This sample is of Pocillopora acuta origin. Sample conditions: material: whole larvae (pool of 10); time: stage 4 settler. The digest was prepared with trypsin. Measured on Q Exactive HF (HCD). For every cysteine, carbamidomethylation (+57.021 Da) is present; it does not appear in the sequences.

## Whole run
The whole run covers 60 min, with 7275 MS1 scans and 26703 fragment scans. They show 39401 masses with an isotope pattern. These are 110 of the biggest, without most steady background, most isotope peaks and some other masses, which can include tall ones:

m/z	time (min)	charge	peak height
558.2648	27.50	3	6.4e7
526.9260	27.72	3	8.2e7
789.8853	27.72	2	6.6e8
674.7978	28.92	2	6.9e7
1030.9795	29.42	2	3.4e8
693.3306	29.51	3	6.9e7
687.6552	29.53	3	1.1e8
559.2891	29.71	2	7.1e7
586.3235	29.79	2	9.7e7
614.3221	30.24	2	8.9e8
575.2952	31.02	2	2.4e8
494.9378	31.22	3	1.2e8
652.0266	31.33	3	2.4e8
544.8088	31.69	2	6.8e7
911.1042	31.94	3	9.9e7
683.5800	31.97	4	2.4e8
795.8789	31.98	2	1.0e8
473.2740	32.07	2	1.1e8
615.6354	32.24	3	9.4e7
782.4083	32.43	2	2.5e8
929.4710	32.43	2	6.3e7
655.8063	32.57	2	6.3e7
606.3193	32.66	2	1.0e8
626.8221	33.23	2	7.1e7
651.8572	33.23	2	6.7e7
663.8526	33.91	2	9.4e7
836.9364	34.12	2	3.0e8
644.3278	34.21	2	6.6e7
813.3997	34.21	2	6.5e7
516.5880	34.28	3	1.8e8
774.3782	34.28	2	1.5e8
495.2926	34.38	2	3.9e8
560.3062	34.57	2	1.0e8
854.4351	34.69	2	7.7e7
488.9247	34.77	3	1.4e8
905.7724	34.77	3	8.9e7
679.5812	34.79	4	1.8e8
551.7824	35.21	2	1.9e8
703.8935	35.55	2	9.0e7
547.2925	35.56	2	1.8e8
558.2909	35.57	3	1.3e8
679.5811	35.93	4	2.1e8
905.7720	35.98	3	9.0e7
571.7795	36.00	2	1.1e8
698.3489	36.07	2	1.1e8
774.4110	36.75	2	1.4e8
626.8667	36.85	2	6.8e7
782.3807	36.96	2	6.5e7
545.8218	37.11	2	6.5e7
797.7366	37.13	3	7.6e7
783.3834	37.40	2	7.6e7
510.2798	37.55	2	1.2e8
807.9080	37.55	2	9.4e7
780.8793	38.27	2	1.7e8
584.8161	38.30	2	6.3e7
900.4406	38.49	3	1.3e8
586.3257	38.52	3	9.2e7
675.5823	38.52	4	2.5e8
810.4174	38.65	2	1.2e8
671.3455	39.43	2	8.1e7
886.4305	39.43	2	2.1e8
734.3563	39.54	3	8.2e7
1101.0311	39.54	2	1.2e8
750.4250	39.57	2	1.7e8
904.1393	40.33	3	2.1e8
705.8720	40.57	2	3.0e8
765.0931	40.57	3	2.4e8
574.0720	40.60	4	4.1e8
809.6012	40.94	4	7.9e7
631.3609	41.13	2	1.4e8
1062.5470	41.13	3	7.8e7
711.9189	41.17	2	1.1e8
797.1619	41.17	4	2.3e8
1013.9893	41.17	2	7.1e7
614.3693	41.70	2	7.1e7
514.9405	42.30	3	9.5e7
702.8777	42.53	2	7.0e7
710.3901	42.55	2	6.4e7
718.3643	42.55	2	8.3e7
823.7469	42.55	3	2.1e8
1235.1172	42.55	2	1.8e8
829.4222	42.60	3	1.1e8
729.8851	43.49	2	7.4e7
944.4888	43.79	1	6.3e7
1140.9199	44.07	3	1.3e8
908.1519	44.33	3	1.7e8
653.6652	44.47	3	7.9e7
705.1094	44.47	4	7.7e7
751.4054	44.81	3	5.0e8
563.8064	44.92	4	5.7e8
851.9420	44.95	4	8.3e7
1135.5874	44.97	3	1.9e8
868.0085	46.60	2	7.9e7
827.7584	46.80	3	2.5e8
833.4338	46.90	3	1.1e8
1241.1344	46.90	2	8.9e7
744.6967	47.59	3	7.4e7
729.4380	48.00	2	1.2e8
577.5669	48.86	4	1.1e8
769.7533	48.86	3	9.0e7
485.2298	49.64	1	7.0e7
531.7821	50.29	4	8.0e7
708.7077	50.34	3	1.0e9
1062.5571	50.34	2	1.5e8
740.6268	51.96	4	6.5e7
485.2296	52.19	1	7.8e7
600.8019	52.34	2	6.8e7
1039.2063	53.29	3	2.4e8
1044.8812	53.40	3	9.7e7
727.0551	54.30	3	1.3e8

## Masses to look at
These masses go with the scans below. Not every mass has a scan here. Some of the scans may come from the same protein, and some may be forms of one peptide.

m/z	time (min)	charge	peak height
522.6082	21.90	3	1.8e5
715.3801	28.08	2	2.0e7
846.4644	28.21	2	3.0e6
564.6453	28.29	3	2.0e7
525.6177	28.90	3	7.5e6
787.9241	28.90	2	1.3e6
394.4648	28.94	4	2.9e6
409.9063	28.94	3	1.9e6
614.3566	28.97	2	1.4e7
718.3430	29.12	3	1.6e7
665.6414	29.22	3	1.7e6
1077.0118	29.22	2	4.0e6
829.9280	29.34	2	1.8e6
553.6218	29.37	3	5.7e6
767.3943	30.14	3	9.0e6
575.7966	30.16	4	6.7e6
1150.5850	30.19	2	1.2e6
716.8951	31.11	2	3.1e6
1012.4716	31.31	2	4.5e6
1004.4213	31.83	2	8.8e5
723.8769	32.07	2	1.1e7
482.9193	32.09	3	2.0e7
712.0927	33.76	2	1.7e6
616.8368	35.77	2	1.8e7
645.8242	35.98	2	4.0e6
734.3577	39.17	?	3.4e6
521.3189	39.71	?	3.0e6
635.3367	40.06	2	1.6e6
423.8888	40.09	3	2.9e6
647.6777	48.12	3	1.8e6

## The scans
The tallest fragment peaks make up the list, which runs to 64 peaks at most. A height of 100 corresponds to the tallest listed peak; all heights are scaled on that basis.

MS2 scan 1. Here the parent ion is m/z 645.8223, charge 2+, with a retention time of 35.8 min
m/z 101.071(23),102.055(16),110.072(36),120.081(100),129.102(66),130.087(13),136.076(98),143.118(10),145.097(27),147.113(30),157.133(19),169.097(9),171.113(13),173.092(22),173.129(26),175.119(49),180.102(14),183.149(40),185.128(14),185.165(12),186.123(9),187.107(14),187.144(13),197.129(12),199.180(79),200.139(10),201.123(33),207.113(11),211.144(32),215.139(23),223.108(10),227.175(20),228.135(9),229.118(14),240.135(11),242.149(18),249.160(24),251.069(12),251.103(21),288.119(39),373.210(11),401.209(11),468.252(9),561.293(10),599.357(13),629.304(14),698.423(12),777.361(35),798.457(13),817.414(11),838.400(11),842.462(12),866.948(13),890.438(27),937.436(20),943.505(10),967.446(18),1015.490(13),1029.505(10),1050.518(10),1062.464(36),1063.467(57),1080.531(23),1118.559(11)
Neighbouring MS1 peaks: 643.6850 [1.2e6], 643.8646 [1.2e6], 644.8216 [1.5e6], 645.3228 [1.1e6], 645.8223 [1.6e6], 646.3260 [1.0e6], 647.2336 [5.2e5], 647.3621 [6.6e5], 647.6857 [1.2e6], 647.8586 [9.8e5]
Peaks accounted for:
y1+ +K: 147.11
y5+: 561.29
y7+ +SE: 777.36
y8+ +L: 890.44
y10+ +DL: 1118.56
b2+ +TA: 173.09
b3+ +D: 288.12
y1-H2O+: 129.10
y1-NH3+: 130.09
y2-H2O+: 200.14
y2-NH3+: 201.12
a2+: 145.10
imm(E): 102.06
Assignment: TADLLSELDDAK (99%)

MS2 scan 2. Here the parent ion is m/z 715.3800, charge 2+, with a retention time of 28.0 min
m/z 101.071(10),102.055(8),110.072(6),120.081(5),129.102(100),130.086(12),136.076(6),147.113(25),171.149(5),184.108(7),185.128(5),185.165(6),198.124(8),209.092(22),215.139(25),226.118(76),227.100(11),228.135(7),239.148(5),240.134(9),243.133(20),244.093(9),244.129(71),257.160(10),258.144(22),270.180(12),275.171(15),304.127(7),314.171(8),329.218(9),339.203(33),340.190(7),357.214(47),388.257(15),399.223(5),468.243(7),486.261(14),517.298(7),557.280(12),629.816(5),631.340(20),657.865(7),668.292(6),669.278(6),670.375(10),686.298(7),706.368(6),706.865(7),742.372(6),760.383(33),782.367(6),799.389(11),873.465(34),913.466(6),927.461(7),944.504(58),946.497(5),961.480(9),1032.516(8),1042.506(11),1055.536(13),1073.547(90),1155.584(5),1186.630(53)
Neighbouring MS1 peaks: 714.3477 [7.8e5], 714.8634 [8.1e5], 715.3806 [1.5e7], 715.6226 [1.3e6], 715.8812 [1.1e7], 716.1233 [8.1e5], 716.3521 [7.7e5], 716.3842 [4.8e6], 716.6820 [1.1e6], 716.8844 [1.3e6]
Peaks accounted for:
y1+ +K: 147.11
y2+ +Q: 275.17
y3+ +L: 388.26
y4+ +E: 517.30
y5+ +N: 631.34
y6+ +E: 760.38
y7+ +L: 873.47
y8+ +A: 944.50
y9+ +E: 1073.55
y10+ +I: 1186.63
y11++ +K: 657.87
b2+ +DK: 244.13
b3+ +I: 357.21
b4+ +E: 486.26
b6+ +AL: 670.38
b8+ +EN: 913.47
b9+ +E: 1042.51
b10+ +L: 1155.58
y1-H2O+: 129.10
y1-NH3+: 130.09
y2-H2O+: 257.16
y2-NH3+: 258.14
y6-H2O+: 742.37
y9-H2O+: 1055.54
b2-H2O+: 226.12
b2-NH3+: 227.10
b3-H2O+: 339.20
b3-NH3+: 340.19
b4-H2O+: 468.24
a3+: 329.22
prec-H2O++: 706.37
prec-NH3++: 706.87
int. AL: 185.13
int. IE-CO: 215.14
int. IE: 243.13
int. EN: 244.09
int. IEA: 314.17
imm(Q): 101.07
imm(E): 102.06
Assignment: DKIEALENELQK (99%)

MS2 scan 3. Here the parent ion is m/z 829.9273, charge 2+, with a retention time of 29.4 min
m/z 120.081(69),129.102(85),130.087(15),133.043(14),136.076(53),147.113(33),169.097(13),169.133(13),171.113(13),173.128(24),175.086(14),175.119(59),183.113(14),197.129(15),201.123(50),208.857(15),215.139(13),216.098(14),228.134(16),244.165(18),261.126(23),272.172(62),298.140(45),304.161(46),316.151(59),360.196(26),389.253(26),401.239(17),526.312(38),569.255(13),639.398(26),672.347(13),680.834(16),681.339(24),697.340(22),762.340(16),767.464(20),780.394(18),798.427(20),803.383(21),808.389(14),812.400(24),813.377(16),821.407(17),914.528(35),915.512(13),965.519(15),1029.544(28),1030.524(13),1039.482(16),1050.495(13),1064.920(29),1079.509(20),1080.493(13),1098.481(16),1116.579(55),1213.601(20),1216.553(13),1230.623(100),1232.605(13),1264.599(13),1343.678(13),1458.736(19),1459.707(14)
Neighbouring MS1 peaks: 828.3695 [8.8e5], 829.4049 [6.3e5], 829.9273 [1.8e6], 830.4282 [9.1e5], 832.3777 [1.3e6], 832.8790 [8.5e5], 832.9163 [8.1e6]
Peaks accounted for:
y1+ +R: 175.12
y3+ +TI: 389.25
y4+ +H: 526.31
y5+ +L: 639.40
y6+ +Q: 767.46
y7+ +F: 914.53
y8+ +D: 1029.54
y9+ +S: 1116.58
y10+ +N: 1230.62
y11++ +I: 672.35
y12+ +D: 1458.74
y13++ +T: 780.39
b2+ +VT: 201.12
b3+ +D: 316.15
y10-NH3+: 1213.60
b2-H2O+: 183.11
b3-H2O+: 298.14
a2+: 173.13
prec-NH3++: 821.41
int. TI-H2O: 197.13
int. TI: 215.14
int. IN: 228.13
imm(F): 120.08
Assignment: VTDINSDFQLHTIR (99%)

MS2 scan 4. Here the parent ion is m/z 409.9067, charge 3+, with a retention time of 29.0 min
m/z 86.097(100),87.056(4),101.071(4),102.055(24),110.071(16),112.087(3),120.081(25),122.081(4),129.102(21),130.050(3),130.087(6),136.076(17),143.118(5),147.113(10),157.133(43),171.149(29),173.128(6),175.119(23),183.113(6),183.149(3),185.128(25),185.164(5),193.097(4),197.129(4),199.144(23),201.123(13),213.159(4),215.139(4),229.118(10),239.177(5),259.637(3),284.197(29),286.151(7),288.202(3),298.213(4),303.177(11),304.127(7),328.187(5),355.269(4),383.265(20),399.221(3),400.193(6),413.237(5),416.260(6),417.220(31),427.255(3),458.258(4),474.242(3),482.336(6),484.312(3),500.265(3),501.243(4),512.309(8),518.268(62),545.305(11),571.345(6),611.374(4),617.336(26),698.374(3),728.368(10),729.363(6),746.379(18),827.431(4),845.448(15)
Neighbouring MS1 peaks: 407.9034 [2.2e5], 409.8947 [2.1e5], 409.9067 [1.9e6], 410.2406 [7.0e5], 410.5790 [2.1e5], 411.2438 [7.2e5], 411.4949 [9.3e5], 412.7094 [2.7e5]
Peaks accounted for:
y1+ +R: 175.12
y2+ +Q: 303.18
y3+ +N: 417.22
y4+ +T: 518.27
y4++: 259.64
y5+ +V: 617.34
y6+ +E: 746.38
y7+ +V: 845.45
b2+ +AL: 185.13
b3+ +V: 284.20
b4+ +V: 383.27
b5+ +V: 482.34
b6+ +E: 611.37
y2-NH3+: 286.15
y3-NH3+: 400.19
y4-NH3+: 501.24
y6-H2O+: 728.37
y7-H2O+: 827.43
a2+: 157.13
a4+: 355.27
int. VV-CO: 171.15
int. VT-CO: 173.13
int. VT-H2O: 183.11
int. LV-CO: 185.16
int. VV: 199.14
int. VT: 201.12
int. LV: 213.16
int. VE: 229.12
int. VVV: 298.21
int. VVE: 328.19
int. VVVE: 427.26
imm(L/I): 86.10
imm(N): 87.06
imm(Q): 101.07
imm(E): 102.06
imm(R-NH3): 112.09
Assignment: ALVVVEVTNQR (99%)

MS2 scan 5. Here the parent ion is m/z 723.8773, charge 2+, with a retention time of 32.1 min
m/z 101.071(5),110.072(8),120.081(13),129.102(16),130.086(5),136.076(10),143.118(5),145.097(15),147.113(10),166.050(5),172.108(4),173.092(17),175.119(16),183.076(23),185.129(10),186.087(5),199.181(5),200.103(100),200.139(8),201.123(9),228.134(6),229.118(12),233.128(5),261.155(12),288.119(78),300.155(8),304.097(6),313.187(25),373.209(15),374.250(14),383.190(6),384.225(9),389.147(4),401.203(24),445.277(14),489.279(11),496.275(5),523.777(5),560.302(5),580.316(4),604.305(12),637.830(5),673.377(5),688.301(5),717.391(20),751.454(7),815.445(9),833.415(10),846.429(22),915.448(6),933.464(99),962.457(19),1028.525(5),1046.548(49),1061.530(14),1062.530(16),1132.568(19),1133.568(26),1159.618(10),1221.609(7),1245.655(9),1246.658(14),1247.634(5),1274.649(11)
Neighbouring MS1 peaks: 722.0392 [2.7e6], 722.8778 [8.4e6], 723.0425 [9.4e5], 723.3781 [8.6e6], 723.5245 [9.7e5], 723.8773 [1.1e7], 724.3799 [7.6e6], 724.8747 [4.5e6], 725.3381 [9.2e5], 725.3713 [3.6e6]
Relative to scan 1, this peptide measures about 156.11 Da heavier. Recurring here: scan 1's b2+ and b3+. Moved by the same mass: scan 1's y5+ to 717.39 (y6+ here), y7+ to 933.46 (y8+ here), y8+ to 1046.55 (y9+ here), y10+ to 1274.65 (y11+ here).
Peaks accounted for:
y1+ +R: 175.12
y3+ +AK: 374.25
y4+ +D: 489.28
y5+ +D: 604.31
y6+ +L: 717.39
y7+ +E: 846.43
y8+ +S: 933.46
y9+ +L: 1046.55
y9++: 523.78
y10+ +L: 1159.62
y10++: 580.32
y11+ +D: 1274.65
y11++: 637.83
b2+ +TA: 173.09
b3+ +D: 288.12
b4+ +L: 401.20
y8-H2O+: 915.45
y9-H2O+: 1028.53
b4-H2O+: 383.19
b5-H2O+: 496.28
a2+: 145.10
a4+: 373.21
int. AK: 200.14
int. LS: 201.12
int. DL: 229.12
int. ADL: 300.16
Assignment: TADLLSELDDAKR (99%)
Probable co-eluting peptide: AQIAVECLDALNK (2+, m/z 722.88): y1+ 147.11, b2+ 200.10, y2+ 261.16, b3+ 313.19, b4+ 384.23, y4+ 445.28, y5+ 560.30, y7+ 833.42, y8+ 962.46, y9+ 1061.53, y10+ 1132.57, y11+ 1245.66

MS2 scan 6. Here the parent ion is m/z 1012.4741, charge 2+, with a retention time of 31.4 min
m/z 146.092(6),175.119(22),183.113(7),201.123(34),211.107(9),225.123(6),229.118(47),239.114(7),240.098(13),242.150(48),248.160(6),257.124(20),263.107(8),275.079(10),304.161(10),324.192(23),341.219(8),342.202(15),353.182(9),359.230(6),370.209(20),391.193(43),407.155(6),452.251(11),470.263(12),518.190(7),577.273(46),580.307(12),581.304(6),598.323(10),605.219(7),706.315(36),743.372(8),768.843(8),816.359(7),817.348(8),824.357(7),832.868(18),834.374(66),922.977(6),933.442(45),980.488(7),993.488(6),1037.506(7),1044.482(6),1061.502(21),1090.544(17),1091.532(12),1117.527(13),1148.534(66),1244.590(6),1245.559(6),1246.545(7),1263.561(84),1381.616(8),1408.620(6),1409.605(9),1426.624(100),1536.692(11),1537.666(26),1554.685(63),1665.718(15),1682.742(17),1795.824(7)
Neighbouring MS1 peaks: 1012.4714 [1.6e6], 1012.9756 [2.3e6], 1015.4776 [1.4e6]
Peaks accounted for:
y1+ +R: 175.12
y2+ +E: 304.16
y3+ +S: 391.19
y4+ +W: 577.27
y5+ +E: 706.32
y6+ +Q: 834.37
y7+ +V: 933.44
y8+ +Q: 1061.50
y9+ +S: 1148.53
y10+ +D: 1263.56
y11+ +Y: 1426.62
y12+ +Q: 1554.69
y13+ +Q: 1682.74
y14+ +L: 1795.82
b2+ +EV: 229.12
b3+ +L: 342.20
b4+ +Q: 470.26
b5+ +Q: 598.32
y6-H2O+: 816.36
y6-NH3+: 817.35
y8-NH3+: 1044.48
y10-H2O+: 1245.56
y10-NH3+: 1246.55
y11-H2O+: 1408.62
y11-NH3+: 1409.61
y12-NH3+: 1537.67
y12-H2O++: 768.84
y13-NH3+: 1665.72
y13-H2O++: 832.87
b2-H2O+: 211.11
b3-H2O+: 324.19
b4-H2O+: 452.25
b5-H2O+: 580.31
b6-H2O+: 743.37
a2+: 201.12
int. LQ: 242.15
int. QQ: 257.12
int. VLQ: 341.22
int. LQQ: 370.21
int. QYD: 407.16
Assignment: EVLQQYDSQVQEWSER (99%)

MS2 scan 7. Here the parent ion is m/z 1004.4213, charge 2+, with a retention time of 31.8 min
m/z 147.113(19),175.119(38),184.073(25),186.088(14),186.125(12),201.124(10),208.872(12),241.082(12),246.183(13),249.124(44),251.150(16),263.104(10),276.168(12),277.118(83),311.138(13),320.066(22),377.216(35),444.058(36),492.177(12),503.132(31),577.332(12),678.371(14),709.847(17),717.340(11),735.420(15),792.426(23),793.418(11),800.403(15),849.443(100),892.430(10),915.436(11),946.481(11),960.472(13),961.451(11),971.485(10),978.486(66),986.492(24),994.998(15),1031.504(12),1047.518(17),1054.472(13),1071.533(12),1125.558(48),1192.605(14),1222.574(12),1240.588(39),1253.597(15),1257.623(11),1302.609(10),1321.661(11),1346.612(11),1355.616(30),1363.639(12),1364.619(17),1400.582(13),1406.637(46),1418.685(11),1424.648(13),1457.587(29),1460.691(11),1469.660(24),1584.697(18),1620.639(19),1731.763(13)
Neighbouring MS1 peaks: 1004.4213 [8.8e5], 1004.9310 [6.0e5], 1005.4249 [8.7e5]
Peaks accounted for:
y1+ +R: 175.12
y2+ +T: 276.17
y3+ +T: 377.22
y5+ +TV: 577.33
y6+ +T: 678.37
y8+ +GG: 792.43
y9+ +G: 849.44
y10+ +E: 978.49
y11+ +F: 1125.56
y12+ +D: 1240.59
y13+ +D: 1355.62
y14+ +N: 1469.66
y15+ +D: 1584.70
y16+ +F: 1731.76
b2+ +FE: 277.12
y10-H2O+: 960.47
y10-NH3+: 961.45
y12-H2O+: 1222.57
a2+: 249.12
int. TV: 201.12
int. FD: 263.10
int. FDND: 492.18
Assignment: FEFDNDDFEGGGTTVTTR (90%)

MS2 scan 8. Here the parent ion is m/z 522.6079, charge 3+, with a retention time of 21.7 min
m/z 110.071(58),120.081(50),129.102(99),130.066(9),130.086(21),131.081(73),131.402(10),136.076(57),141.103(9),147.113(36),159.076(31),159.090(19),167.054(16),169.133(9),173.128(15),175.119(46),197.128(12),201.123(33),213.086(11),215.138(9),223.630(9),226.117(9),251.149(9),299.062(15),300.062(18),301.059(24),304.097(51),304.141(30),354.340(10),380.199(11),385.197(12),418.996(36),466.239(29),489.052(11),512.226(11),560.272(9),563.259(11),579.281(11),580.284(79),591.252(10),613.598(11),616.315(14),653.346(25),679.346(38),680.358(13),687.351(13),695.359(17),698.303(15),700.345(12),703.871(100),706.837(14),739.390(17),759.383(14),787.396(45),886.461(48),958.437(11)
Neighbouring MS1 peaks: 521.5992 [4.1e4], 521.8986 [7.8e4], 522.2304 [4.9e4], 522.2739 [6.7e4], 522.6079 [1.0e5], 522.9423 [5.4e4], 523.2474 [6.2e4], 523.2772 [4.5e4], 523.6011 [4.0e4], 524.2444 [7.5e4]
Peaks accounted for:
y1+ +R: 175.12
y3+ +YQ: 466.24
y4+ +N: 580.28
y5+ +V: 679.35
y10++: 653.35
y11++ +T: 703.87
y12++ +A: 739.39
b2+ +SA: 159.08
b7+: 787.40
b8+ +V: 886.46
y4-NH3+: 563.26
y11-NH3++: 695.36
b7-H2O++: 385.20
a2+: 131.08
int. TL-H2O: 197.13
int. TL: 215.14
imm(Y): 136.08
Assignment: SATLREEVVNYQR picked at isotope +1 (99%)

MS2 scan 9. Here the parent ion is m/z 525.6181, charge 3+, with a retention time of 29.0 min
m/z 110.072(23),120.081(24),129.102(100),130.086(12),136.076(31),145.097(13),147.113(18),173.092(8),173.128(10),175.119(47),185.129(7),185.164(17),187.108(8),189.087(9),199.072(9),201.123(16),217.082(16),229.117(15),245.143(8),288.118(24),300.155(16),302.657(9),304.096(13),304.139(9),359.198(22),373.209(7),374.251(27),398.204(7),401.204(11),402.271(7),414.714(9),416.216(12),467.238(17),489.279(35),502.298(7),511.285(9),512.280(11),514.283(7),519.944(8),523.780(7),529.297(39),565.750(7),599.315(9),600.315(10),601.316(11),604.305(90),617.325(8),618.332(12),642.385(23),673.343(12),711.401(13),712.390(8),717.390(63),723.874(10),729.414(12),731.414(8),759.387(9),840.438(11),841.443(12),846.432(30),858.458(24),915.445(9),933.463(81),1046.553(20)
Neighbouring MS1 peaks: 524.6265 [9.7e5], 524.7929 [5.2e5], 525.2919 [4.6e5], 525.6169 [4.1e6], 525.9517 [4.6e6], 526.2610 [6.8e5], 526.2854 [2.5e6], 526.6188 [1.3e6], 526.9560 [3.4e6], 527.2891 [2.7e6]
Compared with scan 5, the neutral mass is about 128.09 Da heavier. The peaks in common include that scan's y3+, y4+, y5+, y6+, y7+, y8+, y9+ and y9++. Shifted by that mass: scan 5's b3+ to 416.22 (b4+ here), b4+ to 529.30 (b5+ here).
Peaks accounted for:
y1+ +R: 175.12
y3+ +AK: 374.25
y4+ +D: 489.28
y4++: 245.14
y5+ +D: 604.31
y5++: 302.66
y6+ +L: 717.39
y6++: 359.20
y7+ +E: 846.43
y8+ +S: 933.46
y8++: 467.24
y9+ +L: 1046.55
y9++: 523.78
y13++: 723.87
b4+: 416.22
b5+ +L: 529.30
b6+ +L: 642.39
b7+ +S: 729.41
b8+ +E: 858.46
y7-H2O++: 414.71
y8-H2O+: 915.45
b4-H2O+: 398.20
b5-H2O+: 511.29
b7-H2O+: 711.40
b7-NH3+: 712.39
b8-H2O+: 840.44
prec-NH3+++: 519.94
int. TA-CO: 145.10
int. TA: 173.09
int. LS-CO: 173.13
int. SE-CO: 189.09
int. SE-H2O: 199.07
int. LS: 201.12
int. SE: 217.08
int. DL: 229.12
int. TAD: 288.12
int. ADL: 300.16
int. TADL: 401.20
Assignment: KTADLLSELDDAKR (99%)

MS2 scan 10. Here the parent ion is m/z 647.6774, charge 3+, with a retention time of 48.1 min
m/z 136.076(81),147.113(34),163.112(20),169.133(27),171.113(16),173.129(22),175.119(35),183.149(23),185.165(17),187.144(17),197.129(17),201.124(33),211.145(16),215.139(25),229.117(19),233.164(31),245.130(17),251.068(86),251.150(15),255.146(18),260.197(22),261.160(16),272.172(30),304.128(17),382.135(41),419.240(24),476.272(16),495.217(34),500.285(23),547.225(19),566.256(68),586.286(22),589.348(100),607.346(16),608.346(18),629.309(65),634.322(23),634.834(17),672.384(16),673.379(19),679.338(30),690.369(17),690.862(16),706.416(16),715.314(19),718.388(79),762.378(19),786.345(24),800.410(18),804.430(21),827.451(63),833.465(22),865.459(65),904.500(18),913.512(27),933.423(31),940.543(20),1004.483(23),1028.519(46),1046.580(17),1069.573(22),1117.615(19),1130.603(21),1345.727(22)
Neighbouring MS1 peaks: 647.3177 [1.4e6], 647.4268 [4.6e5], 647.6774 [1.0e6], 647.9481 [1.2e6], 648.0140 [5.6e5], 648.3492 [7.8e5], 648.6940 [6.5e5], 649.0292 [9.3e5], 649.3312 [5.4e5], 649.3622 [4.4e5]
Peaks accounted for:
y1+ +R: 175.12
y2+ +P: 272.17
y3+ +F: 419.24
y5+ +GI: 589.35
y6+ +E: 718.39
y7+ +F: 865.46
y8+ +Y: 1028.52
b8+: 913.51
y2-NH3+: 255.15
imm(Y): 136.08
Assignment: LKDPFLAQYFEGIFPR (90%)

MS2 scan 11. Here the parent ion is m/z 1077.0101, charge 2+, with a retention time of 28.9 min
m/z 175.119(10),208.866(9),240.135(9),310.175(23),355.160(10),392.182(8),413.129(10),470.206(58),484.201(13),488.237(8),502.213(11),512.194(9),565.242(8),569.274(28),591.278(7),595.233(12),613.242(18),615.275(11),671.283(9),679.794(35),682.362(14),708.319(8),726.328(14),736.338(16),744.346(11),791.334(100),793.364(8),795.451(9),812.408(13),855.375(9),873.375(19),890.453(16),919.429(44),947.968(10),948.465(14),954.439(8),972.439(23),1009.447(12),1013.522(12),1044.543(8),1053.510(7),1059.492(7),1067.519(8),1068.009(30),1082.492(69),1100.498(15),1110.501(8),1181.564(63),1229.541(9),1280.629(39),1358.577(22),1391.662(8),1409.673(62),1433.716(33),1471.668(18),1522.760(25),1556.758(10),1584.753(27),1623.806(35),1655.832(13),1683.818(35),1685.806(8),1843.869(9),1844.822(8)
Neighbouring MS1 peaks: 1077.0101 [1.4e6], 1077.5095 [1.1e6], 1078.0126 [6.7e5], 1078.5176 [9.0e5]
Peaks accounted for:
y2+ +YK: 310.18
y3+ +C: 470.21
y4+ +V: 569.27
y5+ +L: 682.36
y6+ +L: 795.45
b7+: 873.38
b8+ +V: 972.44
b9+ +Q: 1100.50
b10+ +E: 1229.54
b10++: 615.28
b11+ +E: 1358.58
b11++: 679.79
b12+ +L: 1471.67
b12++: 736.34
b13+ +L: 1584.75
b14+ +V: 1683.82
b15+ +C: 1843.87
b6-H2O+: 726.33
b8-H2O+: 954.44
b9-H2O+: 1082.49
b11-NH3++: 671.28
a13+: 1556.76
a14+: 1655.83
prec-H2O++: 1068.01
Assignment: SQERENEVQEELLVCYK (99%)

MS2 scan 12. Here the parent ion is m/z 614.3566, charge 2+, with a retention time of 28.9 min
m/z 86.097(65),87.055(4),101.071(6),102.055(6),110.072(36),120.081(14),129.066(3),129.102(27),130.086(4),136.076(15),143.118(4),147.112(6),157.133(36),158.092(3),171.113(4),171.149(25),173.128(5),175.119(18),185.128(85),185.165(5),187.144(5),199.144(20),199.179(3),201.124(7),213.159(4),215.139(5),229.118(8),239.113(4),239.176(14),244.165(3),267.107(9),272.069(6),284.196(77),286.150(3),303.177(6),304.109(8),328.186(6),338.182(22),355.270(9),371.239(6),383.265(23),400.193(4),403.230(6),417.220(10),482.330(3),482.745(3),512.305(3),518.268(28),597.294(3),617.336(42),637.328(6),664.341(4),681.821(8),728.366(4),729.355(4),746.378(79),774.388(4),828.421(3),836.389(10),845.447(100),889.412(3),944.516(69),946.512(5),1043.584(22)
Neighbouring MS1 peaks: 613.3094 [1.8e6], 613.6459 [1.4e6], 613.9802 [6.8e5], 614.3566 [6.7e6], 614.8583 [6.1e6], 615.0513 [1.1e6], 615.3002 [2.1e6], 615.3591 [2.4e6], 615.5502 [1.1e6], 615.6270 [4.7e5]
The same neutral mass as scan 4, in a different charge state and at about the same time. Recurring here: that scan's b5+, y1+, y2+, y3+, y4+, y5+, y6+ and y7+.
Peaks accounted for:
y1+ +R: 175.12
y2+ +Q: 303.18
y3+ +N: 417.22
y4+ +T: 518.27
y5+ +V: 617.34
y6+ +E: 746.38
y7+ +V: 845.45
y8+ +V: 944.52
y9+ +V: 1043.58
b2+ +AL: 185.13
b3+ +V: 284.20
b4+ +V: 383.27
b5+ +V: 482.33
y1-NH3+: 158.09
y2-NH3+: 286.15
y3-NH3+: 400.19
y6-H2O+: 728.37
y6-NH3+: 729.36
y7-NH3+: 828.42
a2+: 157.13
a4+: 355.27
int. VV-CO: 171.15
int. VT-CO: 173.13
int. LV-CO: 185.17
int. VV: 199.14
int. VT: 201.12
int. LV: 213.16
int. VE: 229.12
int. VVE: 328.19
imm(L/I): 86.10
imm(N): 87.06
imm(Q): 101.07
imm(E): 102.06
Assignment: ALVVVEVTNQR (99%)

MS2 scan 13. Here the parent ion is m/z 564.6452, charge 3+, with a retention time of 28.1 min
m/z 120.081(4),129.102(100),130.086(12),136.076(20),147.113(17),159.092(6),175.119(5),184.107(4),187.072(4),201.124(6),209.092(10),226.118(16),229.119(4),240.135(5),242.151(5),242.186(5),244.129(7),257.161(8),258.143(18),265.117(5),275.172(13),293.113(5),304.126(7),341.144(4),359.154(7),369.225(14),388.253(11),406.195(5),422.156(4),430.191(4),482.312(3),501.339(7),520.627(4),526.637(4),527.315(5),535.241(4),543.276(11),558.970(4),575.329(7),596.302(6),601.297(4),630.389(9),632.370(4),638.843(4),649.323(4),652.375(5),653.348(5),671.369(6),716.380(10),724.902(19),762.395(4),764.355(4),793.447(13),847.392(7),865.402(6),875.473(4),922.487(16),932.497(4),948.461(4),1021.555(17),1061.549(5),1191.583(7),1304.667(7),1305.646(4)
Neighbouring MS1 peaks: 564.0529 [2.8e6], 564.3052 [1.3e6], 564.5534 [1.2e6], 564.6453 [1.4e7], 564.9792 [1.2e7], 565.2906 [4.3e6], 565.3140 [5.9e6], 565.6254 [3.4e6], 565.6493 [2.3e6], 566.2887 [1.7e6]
Peaks accounted for:
y1+ +K: 147.11
y2+ +Q: 275.17
y3+ +I: 388.25
y4+ +I: 501.34
y5+ +E: 630.39
y6+ +Y: 793.45
y7+ +E: 922.49
y8+ +V: 1021.56
y9++ +K: 575.33
y12++ +DAL: 724.90
b2+ +DK: 244.13
b3+ +D: 359.15
b4+ +A: 430.19
b5+ +L: 543.28
b6+ +K: 671.37
b10+: 1191.58
b10++: 596.30
b11+ +I: 1304.67
y1-H2O+: 129.10
y1-NH3+: 130.09
y2-H2O+: 257.16
y2-NH3+: 258.14
y12-NH3++: 716.38
b2-H2O+: 226.12
b3-H2O+: 341.14
prec-NH3+++: 558.97
int. DA: 187.07
int. VE-CO: 201.12
int. VE: 229.12
int. IQ: 242.15
int. LK: 242.19
int. EY-CO: 265.12
int. EY: 293.11
int. YEI: 406.20
int. EYE: 422.16
int. EYEI: 535.24
imm(Y): 136.08
Assignment: DKDALKVEYEIIQK (99%)

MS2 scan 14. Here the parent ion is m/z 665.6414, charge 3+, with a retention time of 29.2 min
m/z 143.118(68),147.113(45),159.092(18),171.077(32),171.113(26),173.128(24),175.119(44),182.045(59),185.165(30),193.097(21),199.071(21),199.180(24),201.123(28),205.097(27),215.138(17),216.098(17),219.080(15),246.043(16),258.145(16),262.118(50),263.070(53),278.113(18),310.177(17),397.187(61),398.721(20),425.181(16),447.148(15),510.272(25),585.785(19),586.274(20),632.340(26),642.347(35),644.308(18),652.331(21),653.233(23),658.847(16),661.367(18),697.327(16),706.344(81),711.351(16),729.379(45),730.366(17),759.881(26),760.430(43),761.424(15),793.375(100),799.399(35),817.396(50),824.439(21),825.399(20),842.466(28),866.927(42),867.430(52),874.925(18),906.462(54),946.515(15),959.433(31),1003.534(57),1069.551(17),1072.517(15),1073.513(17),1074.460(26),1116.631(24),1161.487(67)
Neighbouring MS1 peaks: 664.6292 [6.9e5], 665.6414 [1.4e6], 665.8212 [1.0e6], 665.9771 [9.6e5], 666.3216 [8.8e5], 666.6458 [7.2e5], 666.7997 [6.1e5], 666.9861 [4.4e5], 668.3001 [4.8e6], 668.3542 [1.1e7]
Peaks accounted for:
y1+ +R: 175.12
y5+: 632.34
y6+ +K: 760.43
y7+ +W: 946.52
y8+ +G: 1003.53
y11++ +EAL: 658.85
y13++ +SD: 759.88
y14++ +D: 817.40
y15++ +V: 866.93
b2+ +DM[+15.9949]: 263.07
b2-CH4SO+: 199.07
prec-CH4SO+++: 644.31
imm(W): 159.09
y15++ isotope: 867.43
Assignment: DM[+15.9949]VDSDEALGWKNEITR (99%)
Probable co-eluting peptide: GISDCFQDVYK (2+, m/z 666.30): y1+ 147.11, b2+ 171.11, b3+ 258.15, y2+ 310.18, y5+ 652.33, y6+ 799.40, y7+ 959.43, y8+ 1074.46, y9+ 1161.49

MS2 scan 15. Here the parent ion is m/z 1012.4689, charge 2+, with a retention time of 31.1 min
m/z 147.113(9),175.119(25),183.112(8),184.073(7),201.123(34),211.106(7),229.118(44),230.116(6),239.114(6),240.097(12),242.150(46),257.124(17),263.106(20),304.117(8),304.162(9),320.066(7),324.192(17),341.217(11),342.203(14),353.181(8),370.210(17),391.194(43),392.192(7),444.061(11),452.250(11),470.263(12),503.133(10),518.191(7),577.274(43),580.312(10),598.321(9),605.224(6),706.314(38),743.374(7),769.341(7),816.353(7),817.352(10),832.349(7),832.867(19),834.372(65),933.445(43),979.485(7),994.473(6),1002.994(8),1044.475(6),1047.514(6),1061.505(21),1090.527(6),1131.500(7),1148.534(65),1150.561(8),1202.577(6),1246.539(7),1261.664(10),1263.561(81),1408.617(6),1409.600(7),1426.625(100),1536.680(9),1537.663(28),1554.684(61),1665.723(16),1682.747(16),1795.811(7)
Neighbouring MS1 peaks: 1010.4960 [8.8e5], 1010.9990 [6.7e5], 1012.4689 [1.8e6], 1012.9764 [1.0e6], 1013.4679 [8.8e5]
The same precursor as scan 6 and at about the same time. Shared peaks include scan 6's y6+, y7+, y8+, y9+, y10+, y11+, y12+ and y13+.
Peaks accounted for:
y1+ +R: 175.12
y2+ +E: 304.16
y3+ +S: 391.19
y4+ +W: 577.27
y5+ +E: 706.31
y6+ +Q: 834.37
y7+ +V: 933.45
y8+ +Q: 1061.51
y9+ +S: 1148.53
y10+ +D: 1263.56
y11+ +Y: 1426.63
y12+ +Q: 1554.68
y13+ +Q: 1682.75
b2+ +EV: 229.12
b3+ +L: 342.20
b4+ +Q: 470.26
b5+ +Q: 598.32
y6-NH3+: 817.35
y8-NH3+: 1044.48
y9-NH3+: 1131.50
y10-NH3+: 1246.54
y11-H2O+: 1408.62
y11-NH3+: 1409.60
y12-H2O+: 1536.68
y12-NH3+: 1537.66
y13-NH3+: 1665.72
y13-H2O++: 832.87
b2-H2O+: 211.11
b3-H2O+: 324.19
b4-H2O+: 452.25
b5-H2O+: 580.31
b6-H2O+: 743.37
a2+: 201.12
int. LQ: 242.15
int. QQ: 257.12
int. VLQ: 341.22
int. LQQ: 370.21
Assignment: EVLQQYDSQVQEWSER (99%)

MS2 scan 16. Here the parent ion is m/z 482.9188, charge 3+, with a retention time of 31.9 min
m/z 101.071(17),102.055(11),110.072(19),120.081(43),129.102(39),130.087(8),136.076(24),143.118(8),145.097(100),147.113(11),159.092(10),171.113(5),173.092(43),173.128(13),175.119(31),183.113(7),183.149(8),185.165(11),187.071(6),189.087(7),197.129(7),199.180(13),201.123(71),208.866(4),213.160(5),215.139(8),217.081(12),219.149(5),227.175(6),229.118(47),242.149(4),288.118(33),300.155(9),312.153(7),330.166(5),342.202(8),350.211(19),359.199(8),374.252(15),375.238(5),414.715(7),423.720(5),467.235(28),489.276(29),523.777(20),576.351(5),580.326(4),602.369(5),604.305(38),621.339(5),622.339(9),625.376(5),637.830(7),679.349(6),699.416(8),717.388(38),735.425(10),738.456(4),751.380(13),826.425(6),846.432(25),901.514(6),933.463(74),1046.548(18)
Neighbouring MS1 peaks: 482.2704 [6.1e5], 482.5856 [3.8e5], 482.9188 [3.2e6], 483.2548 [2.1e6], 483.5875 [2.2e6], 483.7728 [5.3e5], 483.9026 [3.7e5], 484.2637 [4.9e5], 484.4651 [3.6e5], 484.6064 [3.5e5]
The same neutral mass as scan 5, in a different charge state and at about the same time. Recurring here: that scan's y5+, y6+, y7+, y8+, y9+, y9++, y10++ and y11++.
Peaks accounted for:
y1+ +R: 175.12
y3+ +AK: 374.25
y4+ +D: 489.28
y5+ +D: 604.31
y6+ +L: 717.39
y6++: 359.20
y7+ +E: 846.43
y7++: 423.72
y8+ +S: 933.46
y8++: 467.24
y9+ +L: 1046.55
y9++: 523.78
y10++ +L: 580.33
y11++ +D: 637.83
b2+ +TA: 173.09
b3+ +D: 288.12
y7-H2O++: 414.72
a2+: 145.10
int. LS-CO: 173.13
int. LS-H2O: 183.11
int. AD: 187.07
int. SE-CO: 189.09
int. LL-CO: 199.18
int. LS: 201.12
int. SE: 217.08
int. LL: 227.18
int. DL: 229.12
int. ADL: 300.16
int. LSE-H2O: 312.15
int. LSE: 330.17
int. DLL: 342.20
imm(E): 102.06
Assignment: TADLLSELDDAKR (99%)

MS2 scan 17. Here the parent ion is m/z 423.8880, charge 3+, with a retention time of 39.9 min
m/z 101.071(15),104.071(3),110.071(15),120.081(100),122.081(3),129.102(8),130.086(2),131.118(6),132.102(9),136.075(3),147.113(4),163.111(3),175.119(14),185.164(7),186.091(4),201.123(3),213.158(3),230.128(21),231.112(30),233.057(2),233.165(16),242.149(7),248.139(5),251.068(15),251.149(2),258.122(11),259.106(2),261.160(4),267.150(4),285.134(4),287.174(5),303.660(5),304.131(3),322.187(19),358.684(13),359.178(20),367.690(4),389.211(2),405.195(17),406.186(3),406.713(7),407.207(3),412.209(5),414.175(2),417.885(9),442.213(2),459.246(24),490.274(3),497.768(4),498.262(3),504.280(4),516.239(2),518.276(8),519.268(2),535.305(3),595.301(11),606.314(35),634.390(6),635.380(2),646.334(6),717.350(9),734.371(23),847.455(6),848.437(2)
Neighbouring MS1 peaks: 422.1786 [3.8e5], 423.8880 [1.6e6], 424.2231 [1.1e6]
Peaks accounted for:
y1+ +R: 175.12
y2+ +F: 322.19
y3+ +H: 459.25
y3++: 230.13
y4+ +F: 606.31
y4++: 303.66
y5+ +Q: 734.37
y5++: 367.69
y6+ +L: 847.46
y7++ +F: 497.77
y5-NH3+: 717.35
y5-NH3++: 359.18
b2-H2O+: 258.12
b2-NH3+: 259.11
b3-H2O+: 405.20
b4-H2O+: 518.28
b5-H2O+: 646.33
a1+: 101.07
a2+: 248.14
prec-H2O+++: 417.89
int. FL-CO: 233.17
int. LQ: 242.15
int. FL: 261.16
int. FH: 285.13
imm(H): 110.07
imm(F): 120.08
Assignment: QFFLQFHFR (99%)

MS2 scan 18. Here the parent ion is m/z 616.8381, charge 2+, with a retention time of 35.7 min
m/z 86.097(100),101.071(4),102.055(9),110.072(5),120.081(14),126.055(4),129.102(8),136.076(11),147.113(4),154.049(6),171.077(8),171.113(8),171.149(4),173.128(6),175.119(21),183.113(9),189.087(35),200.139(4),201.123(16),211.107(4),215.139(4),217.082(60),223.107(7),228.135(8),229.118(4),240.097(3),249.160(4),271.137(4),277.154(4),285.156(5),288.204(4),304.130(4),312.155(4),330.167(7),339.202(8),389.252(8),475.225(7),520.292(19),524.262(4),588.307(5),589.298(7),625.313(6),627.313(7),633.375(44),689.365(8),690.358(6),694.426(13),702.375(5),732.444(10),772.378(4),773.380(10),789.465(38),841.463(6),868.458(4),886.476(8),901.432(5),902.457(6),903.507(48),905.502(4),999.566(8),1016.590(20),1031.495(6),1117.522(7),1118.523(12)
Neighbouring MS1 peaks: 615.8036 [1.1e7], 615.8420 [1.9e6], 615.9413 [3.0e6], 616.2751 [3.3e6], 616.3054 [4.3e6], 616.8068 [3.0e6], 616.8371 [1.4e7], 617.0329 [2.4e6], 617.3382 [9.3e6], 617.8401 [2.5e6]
Peaks accounted for:
y1+ +R: 175.12
y2+ +L: 288.20
y3+ +T: 389.25
y4+ +M: 520.29
y5+ +I: 633.38
y6+ +V: 732.44
y7+ +G: 789.47
y8+ +N: 903.51
y9+ +L: 1016.59
b2+ +SE: 217.08
b3+ +L: 330.17
y8-NH3+: 886.48
y9-NH3+: 999.57
b3-H2O+: 312.16
a2+: 189.09
int. LN-CO: 200.14
int. TL: 215.14
int. LN: 228.14
int. LNG: 285.16
imm(L/I): 86.10
imm(E): 102.06
Assignment: SELNGVIMTLR (99%)

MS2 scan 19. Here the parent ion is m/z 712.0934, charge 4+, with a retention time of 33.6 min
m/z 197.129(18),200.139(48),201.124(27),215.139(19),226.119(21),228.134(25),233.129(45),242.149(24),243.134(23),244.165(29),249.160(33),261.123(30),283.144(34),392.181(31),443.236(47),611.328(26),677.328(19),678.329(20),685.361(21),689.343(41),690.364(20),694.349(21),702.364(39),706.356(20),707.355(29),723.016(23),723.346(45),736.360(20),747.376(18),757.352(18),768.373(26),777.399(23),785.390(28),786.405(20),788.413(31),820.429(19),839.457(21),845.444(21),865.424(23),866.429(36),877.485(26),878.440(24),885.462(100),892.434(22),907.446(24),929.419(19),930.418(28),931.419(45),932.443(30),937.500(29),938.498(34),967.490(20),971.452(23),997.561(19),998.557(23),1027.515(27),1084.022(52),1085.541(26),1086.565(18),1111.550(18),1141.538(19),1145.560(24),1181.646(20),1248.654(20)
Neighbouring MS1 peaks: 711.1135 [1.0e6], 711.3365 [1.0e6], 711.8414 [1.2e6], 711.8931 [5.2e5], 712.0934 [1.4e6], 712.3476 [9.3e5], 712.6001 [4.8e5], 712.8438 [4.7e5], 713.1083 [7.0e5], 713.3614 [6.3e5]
Peaks accounted for:
y5+: 689.34
y6+ +V: 788.41
y7+ +P: 885.46
y7++: 443.24
y8+ +L: 998.56
y10+ +YS: 1248.65
y11++ +Y: 706.36
y15++: 971.45
y17++ +PQ: 1084.02
y17+++: 723.02
b6+: 678.33
y17+++ isotope: 723.35
Assignment: VGPYFNPQETYHYYSLPVCRPEK picked at isotope +1 (85%)

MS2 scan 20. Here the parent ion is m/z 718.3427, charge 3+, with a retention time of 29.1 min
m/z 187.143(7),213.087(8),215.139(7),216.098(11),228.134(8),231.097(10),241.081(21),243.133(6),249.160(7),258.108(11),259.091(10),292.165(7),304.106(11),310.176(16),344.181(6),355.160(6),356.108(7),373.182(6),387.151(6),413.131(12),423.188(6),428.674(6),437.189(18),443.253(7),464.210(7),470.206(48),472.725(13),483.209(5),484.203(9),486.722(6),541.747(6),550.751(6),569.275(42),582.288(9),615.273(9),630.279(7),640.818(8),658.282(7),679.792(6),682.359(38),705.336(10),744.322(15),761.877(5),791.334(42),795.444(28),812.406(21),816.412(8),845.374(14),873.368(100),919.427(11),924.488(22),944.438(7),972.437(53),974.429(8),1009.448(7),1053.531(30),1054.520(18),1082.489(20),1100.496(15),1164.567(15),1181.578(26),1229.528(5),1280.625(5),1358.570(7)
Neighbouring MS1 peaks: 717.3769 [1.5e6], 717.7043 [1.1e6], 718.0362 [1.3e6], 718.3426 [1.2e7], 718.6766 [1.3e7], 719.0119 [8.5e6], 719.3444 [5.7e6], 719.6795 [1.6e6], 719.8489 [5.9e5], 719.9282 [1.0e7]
Same neutral mass as scan 11, in a different charge state and at about the same time. The peaks in common include that scan's b10++, b11+, b11++, y2+, y3+, y4+, y5+ and y6+.
Peaks accounted for:
y2+ +YK: 310.18
y3+ +C: 470.21
y4+ +V: 569.28
y5+ +L: 682.36
y6+ +L: 795.44
y7+ +E: 924.49
y8+ +E: 1053.53
y9+ +Q: 1181.58
b2+ +SQ: 216.10
b5+ +ERE: 630.28
b6+ +N: 744.32
b7+ +E: 873.37
b7++: 437.19
b8+ +V: 972.44
b8++: 486.72
b9+ +Q: 1100.50
b9++: 550.75
b10+ +E: 1229.53
b10++: 615.27
b11+ +E: 1358.57
b11++: 679.79
y2-H2O+: 292.17
y9-NH3+: 1164.57
y9-H2O++: 582.29
b7-NH3++: 428.67
b9-H2O+: 1082.49
b9-H2O++: 541.75
a7+: 845.37
a8+: 944.44
int. EL-CO: 215.14
int. VQ: 228.13
int. EE-CO: 231.10
int. EE-H2O: 241.08
int. EL: 243.13
int. QE: 258.11
int. EE: 259.09
int. QEE: 387.15
Assignment: SQERENEVQEELLVCYK (99%)

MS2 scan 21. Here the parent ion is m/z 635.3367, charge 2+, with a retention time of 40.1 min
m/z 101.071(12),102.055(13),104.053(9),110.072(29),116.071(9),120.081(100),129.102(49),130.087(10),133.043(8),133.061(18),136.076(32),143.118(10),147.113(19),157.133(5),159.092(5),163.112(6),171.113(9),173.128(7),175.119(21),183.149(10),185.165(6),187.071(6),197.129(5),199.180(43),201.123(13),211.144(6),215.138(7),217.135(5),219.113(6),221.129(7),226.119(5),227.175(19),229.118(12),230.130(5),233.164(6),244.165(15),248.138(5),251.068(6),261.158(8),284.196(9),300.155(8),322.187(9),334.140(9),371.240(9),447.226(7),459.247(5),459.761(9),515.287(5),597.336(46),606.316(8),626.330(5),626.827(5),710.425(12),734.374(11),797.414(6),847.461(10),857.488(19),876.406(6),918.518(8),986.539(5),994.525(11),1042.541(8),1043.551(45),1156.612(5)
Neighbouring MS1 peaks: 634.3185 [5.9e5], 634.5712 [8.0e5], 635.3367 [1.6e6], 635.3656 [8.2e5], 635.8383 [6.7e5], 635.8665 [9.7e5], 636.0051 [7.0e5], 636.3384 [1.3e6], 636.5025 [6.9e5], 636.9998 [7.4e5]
The same neutral mass as scan 17, at another charge and at about the same time. Recurring here: that scan's y1+, y2+, y3+, y4+, y5+ and y6+.
Peaks accounted for:
y1+ +R: 175.12
y2+ +F: 322.19
y3+ +H: 459.25
y4+ +F: 606.32
y5+ +Q: 734.37
y6+ +L: 847.46
y7+ +F: 994.53
a1+: 101.07
a2+: 248.14
prec-H2O++: 626.33
imm(H): 110.07
imm(F): 120.08
prec-H2O++ isotope: 626.83
Assignment: QFFLQFHFR (90%)
Probable co-eluting peptide: LLGEFLPEPVR (2+, m/z 635.36): b2+ 227.18, b3+ 284.20, y3+ 371.24, y5+ 597.34, y6+ 710.43, y7+ 857.49, y9+ 1043.55

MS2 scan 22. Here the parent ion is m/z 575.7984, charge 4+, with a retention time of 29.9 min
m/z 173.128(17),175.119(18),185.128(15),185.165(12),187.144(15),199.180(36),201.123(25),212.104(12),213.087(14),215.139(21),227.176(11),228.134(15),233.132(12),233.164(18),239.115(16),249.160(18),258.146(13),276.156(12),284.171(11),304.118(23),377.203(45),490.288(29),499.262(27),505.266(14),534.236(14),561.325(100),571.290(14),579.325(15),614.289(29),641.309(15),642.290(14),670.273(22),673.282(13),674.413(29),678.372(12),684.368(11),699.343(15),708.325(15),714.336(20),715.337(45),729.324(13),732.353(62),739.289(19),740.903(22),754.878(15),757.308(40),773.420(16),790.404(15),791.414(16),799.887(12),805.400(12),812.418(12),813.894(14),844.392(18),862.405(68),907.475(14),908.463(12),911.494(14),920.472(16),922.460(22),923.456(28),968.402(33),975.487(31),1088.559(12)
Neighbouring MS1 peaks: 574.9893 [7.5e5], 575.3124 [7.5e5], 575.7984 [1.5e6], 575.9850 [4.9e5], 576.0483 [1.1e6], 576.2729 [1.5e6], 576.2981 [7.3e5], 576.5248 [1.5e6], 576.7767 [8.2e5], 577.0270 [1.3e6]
Peaks accounted for:
y2+ +EK: 276.16
y3+ +T: 377.20
y4+ +I: 490.29
y5+ +A: 561.33
y6+ +I: 674.41
b8+: 920.47
b13++: 732.35
b14++ +Y: 813.89
y2-H2O+: 258.15
b7-H2O+: 773.42
prec-H2O++++: 571.29
Assignment: KYTIDGLEKDNADYIAITEK (90%)

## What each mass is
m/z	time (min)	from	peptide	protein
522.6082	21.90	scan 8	SATLREEVVNYQR picked at isotope +1	Uncharacterized protein (A0A3M6T619)
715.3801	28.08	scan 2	DKIEALENELQK	Uncharacterized protein (A0A3M6T619)
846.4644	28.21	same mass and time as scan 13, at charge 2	DKDALKVEYEIIQK	Uncharacterized protein (A0A3M6T619)
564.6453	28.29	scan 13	DKDALKVEYEIIQK	Uncharacterized protein (A0A3M6T619)
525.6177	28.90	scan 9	KTADLLSELDDAKR	Uncharacterized protein (A0A3M6T619)
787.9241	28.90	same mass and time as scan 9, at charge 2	KTADLLSELDDAKR	Uncharacterized protein (A0A3M6T619)
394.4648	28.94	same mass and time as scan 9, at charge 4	KTADLLSELDDAKR	Uncharacterized protein (A0A3M6T619)
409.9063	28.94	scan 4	ALVVVEVTNQR	Uncharacterized protein (A0A3M6T619)
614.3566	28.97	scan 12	ALVVVEVTNQR	Uncharacterized protein (A0A3M6T619)
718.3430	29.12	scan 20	SQERENEVQEELLVCYK	Uncharacterized protein (A0A3M6T619)
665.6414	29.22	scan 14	DM[+15.9949]VDSDEALGWKNEITR	Uncharacterized protein (A0A3M6T619)
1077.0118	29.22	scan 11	SQERENEVQEELLVCYK	Uncharacterized protein (A0A3M6T619)
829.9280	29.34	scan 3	VTDINSDFQLHTIR	Protein DD3-3 (A0AAU9XBW3)
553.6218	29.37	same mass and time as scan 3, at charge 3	VTDINSDFQLHTIR	Protein DD3-3 (A0AAU9XBW3)
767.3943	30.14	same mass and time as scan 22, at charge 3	KYTIDGLEKDNADYIAITEK	Uncharacterized protein (A0A3M6T619)
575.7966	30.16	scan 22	KYTIDGLEKDNADYIAITEK	Uncharacterized protein (A0A3M6T619)
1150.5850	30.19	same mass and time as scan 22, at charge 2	KYTIDGLEKDNADYIAITEK	Uncharacterized protein (A0A3M6T619)
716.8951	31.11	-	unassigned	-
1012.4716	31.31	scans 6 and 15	EVLQQYDSQVQEWSER	Uncharacterized protein (A0A3M6T619)
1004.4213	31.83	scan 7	FEFDNDDFEGGGTTVTTR	Uncharacterized protein (A0A3M6T619)
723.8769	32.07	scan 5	TADLLSELDDAKR	Uncharacterized protein (A0A3M6T619)
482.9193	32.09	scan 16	TADLLSELDDAKR	Uncharacterized protein (A0A3M6T619)
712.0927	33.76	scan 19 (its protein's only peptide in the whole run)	VGPYFNPQETYHYYSLPVCRPEK picked at isotope +1	Transmembrane 9 superfamily member (A0A3M6U2F9) (rests on one peptide)
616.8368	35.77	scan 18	SELNGVIMTLR	Uncharacterized protein (A0A3M6T619)
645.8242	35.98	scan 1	TADLLSELDDAK	Uncharacterized protein (A0A3M6T619)
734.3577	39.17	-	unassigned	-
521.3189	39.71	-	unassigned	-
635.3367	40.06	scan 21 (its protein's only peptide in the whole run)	QFFLQFHFR	Splicing factor 3A subunit 2 (A0A3M6UBY6) (rests on one peptide)
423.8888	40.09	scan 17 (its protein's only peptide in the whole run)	QFFLQFHFR	Splicing factor 3A subunit 2 (A0A3M6UBY6) (rests on one peptide)
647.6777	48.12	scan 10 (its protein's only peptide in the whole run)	LKDPFLAQYFEGIFPR	MI domain-containing protein (A0A3M6T461) (rests on one peptide)

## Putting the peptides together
- Scans 1, 2, 4, 5, 6, 7, 8, 9, 11, 12, 13, 14, 15, 16, 18, 20 and 22: 13 peptides of Uncharacterized protein (pdam_00001018, A0A3M6T619, Pocillopora damicornis). These scans cover residues 2104-2120, 2203-2225, 2260-2295, 2464-2491, 2526-2542, 2572-2584, 2629-2639 and 2753-2770 of its 2782 residues.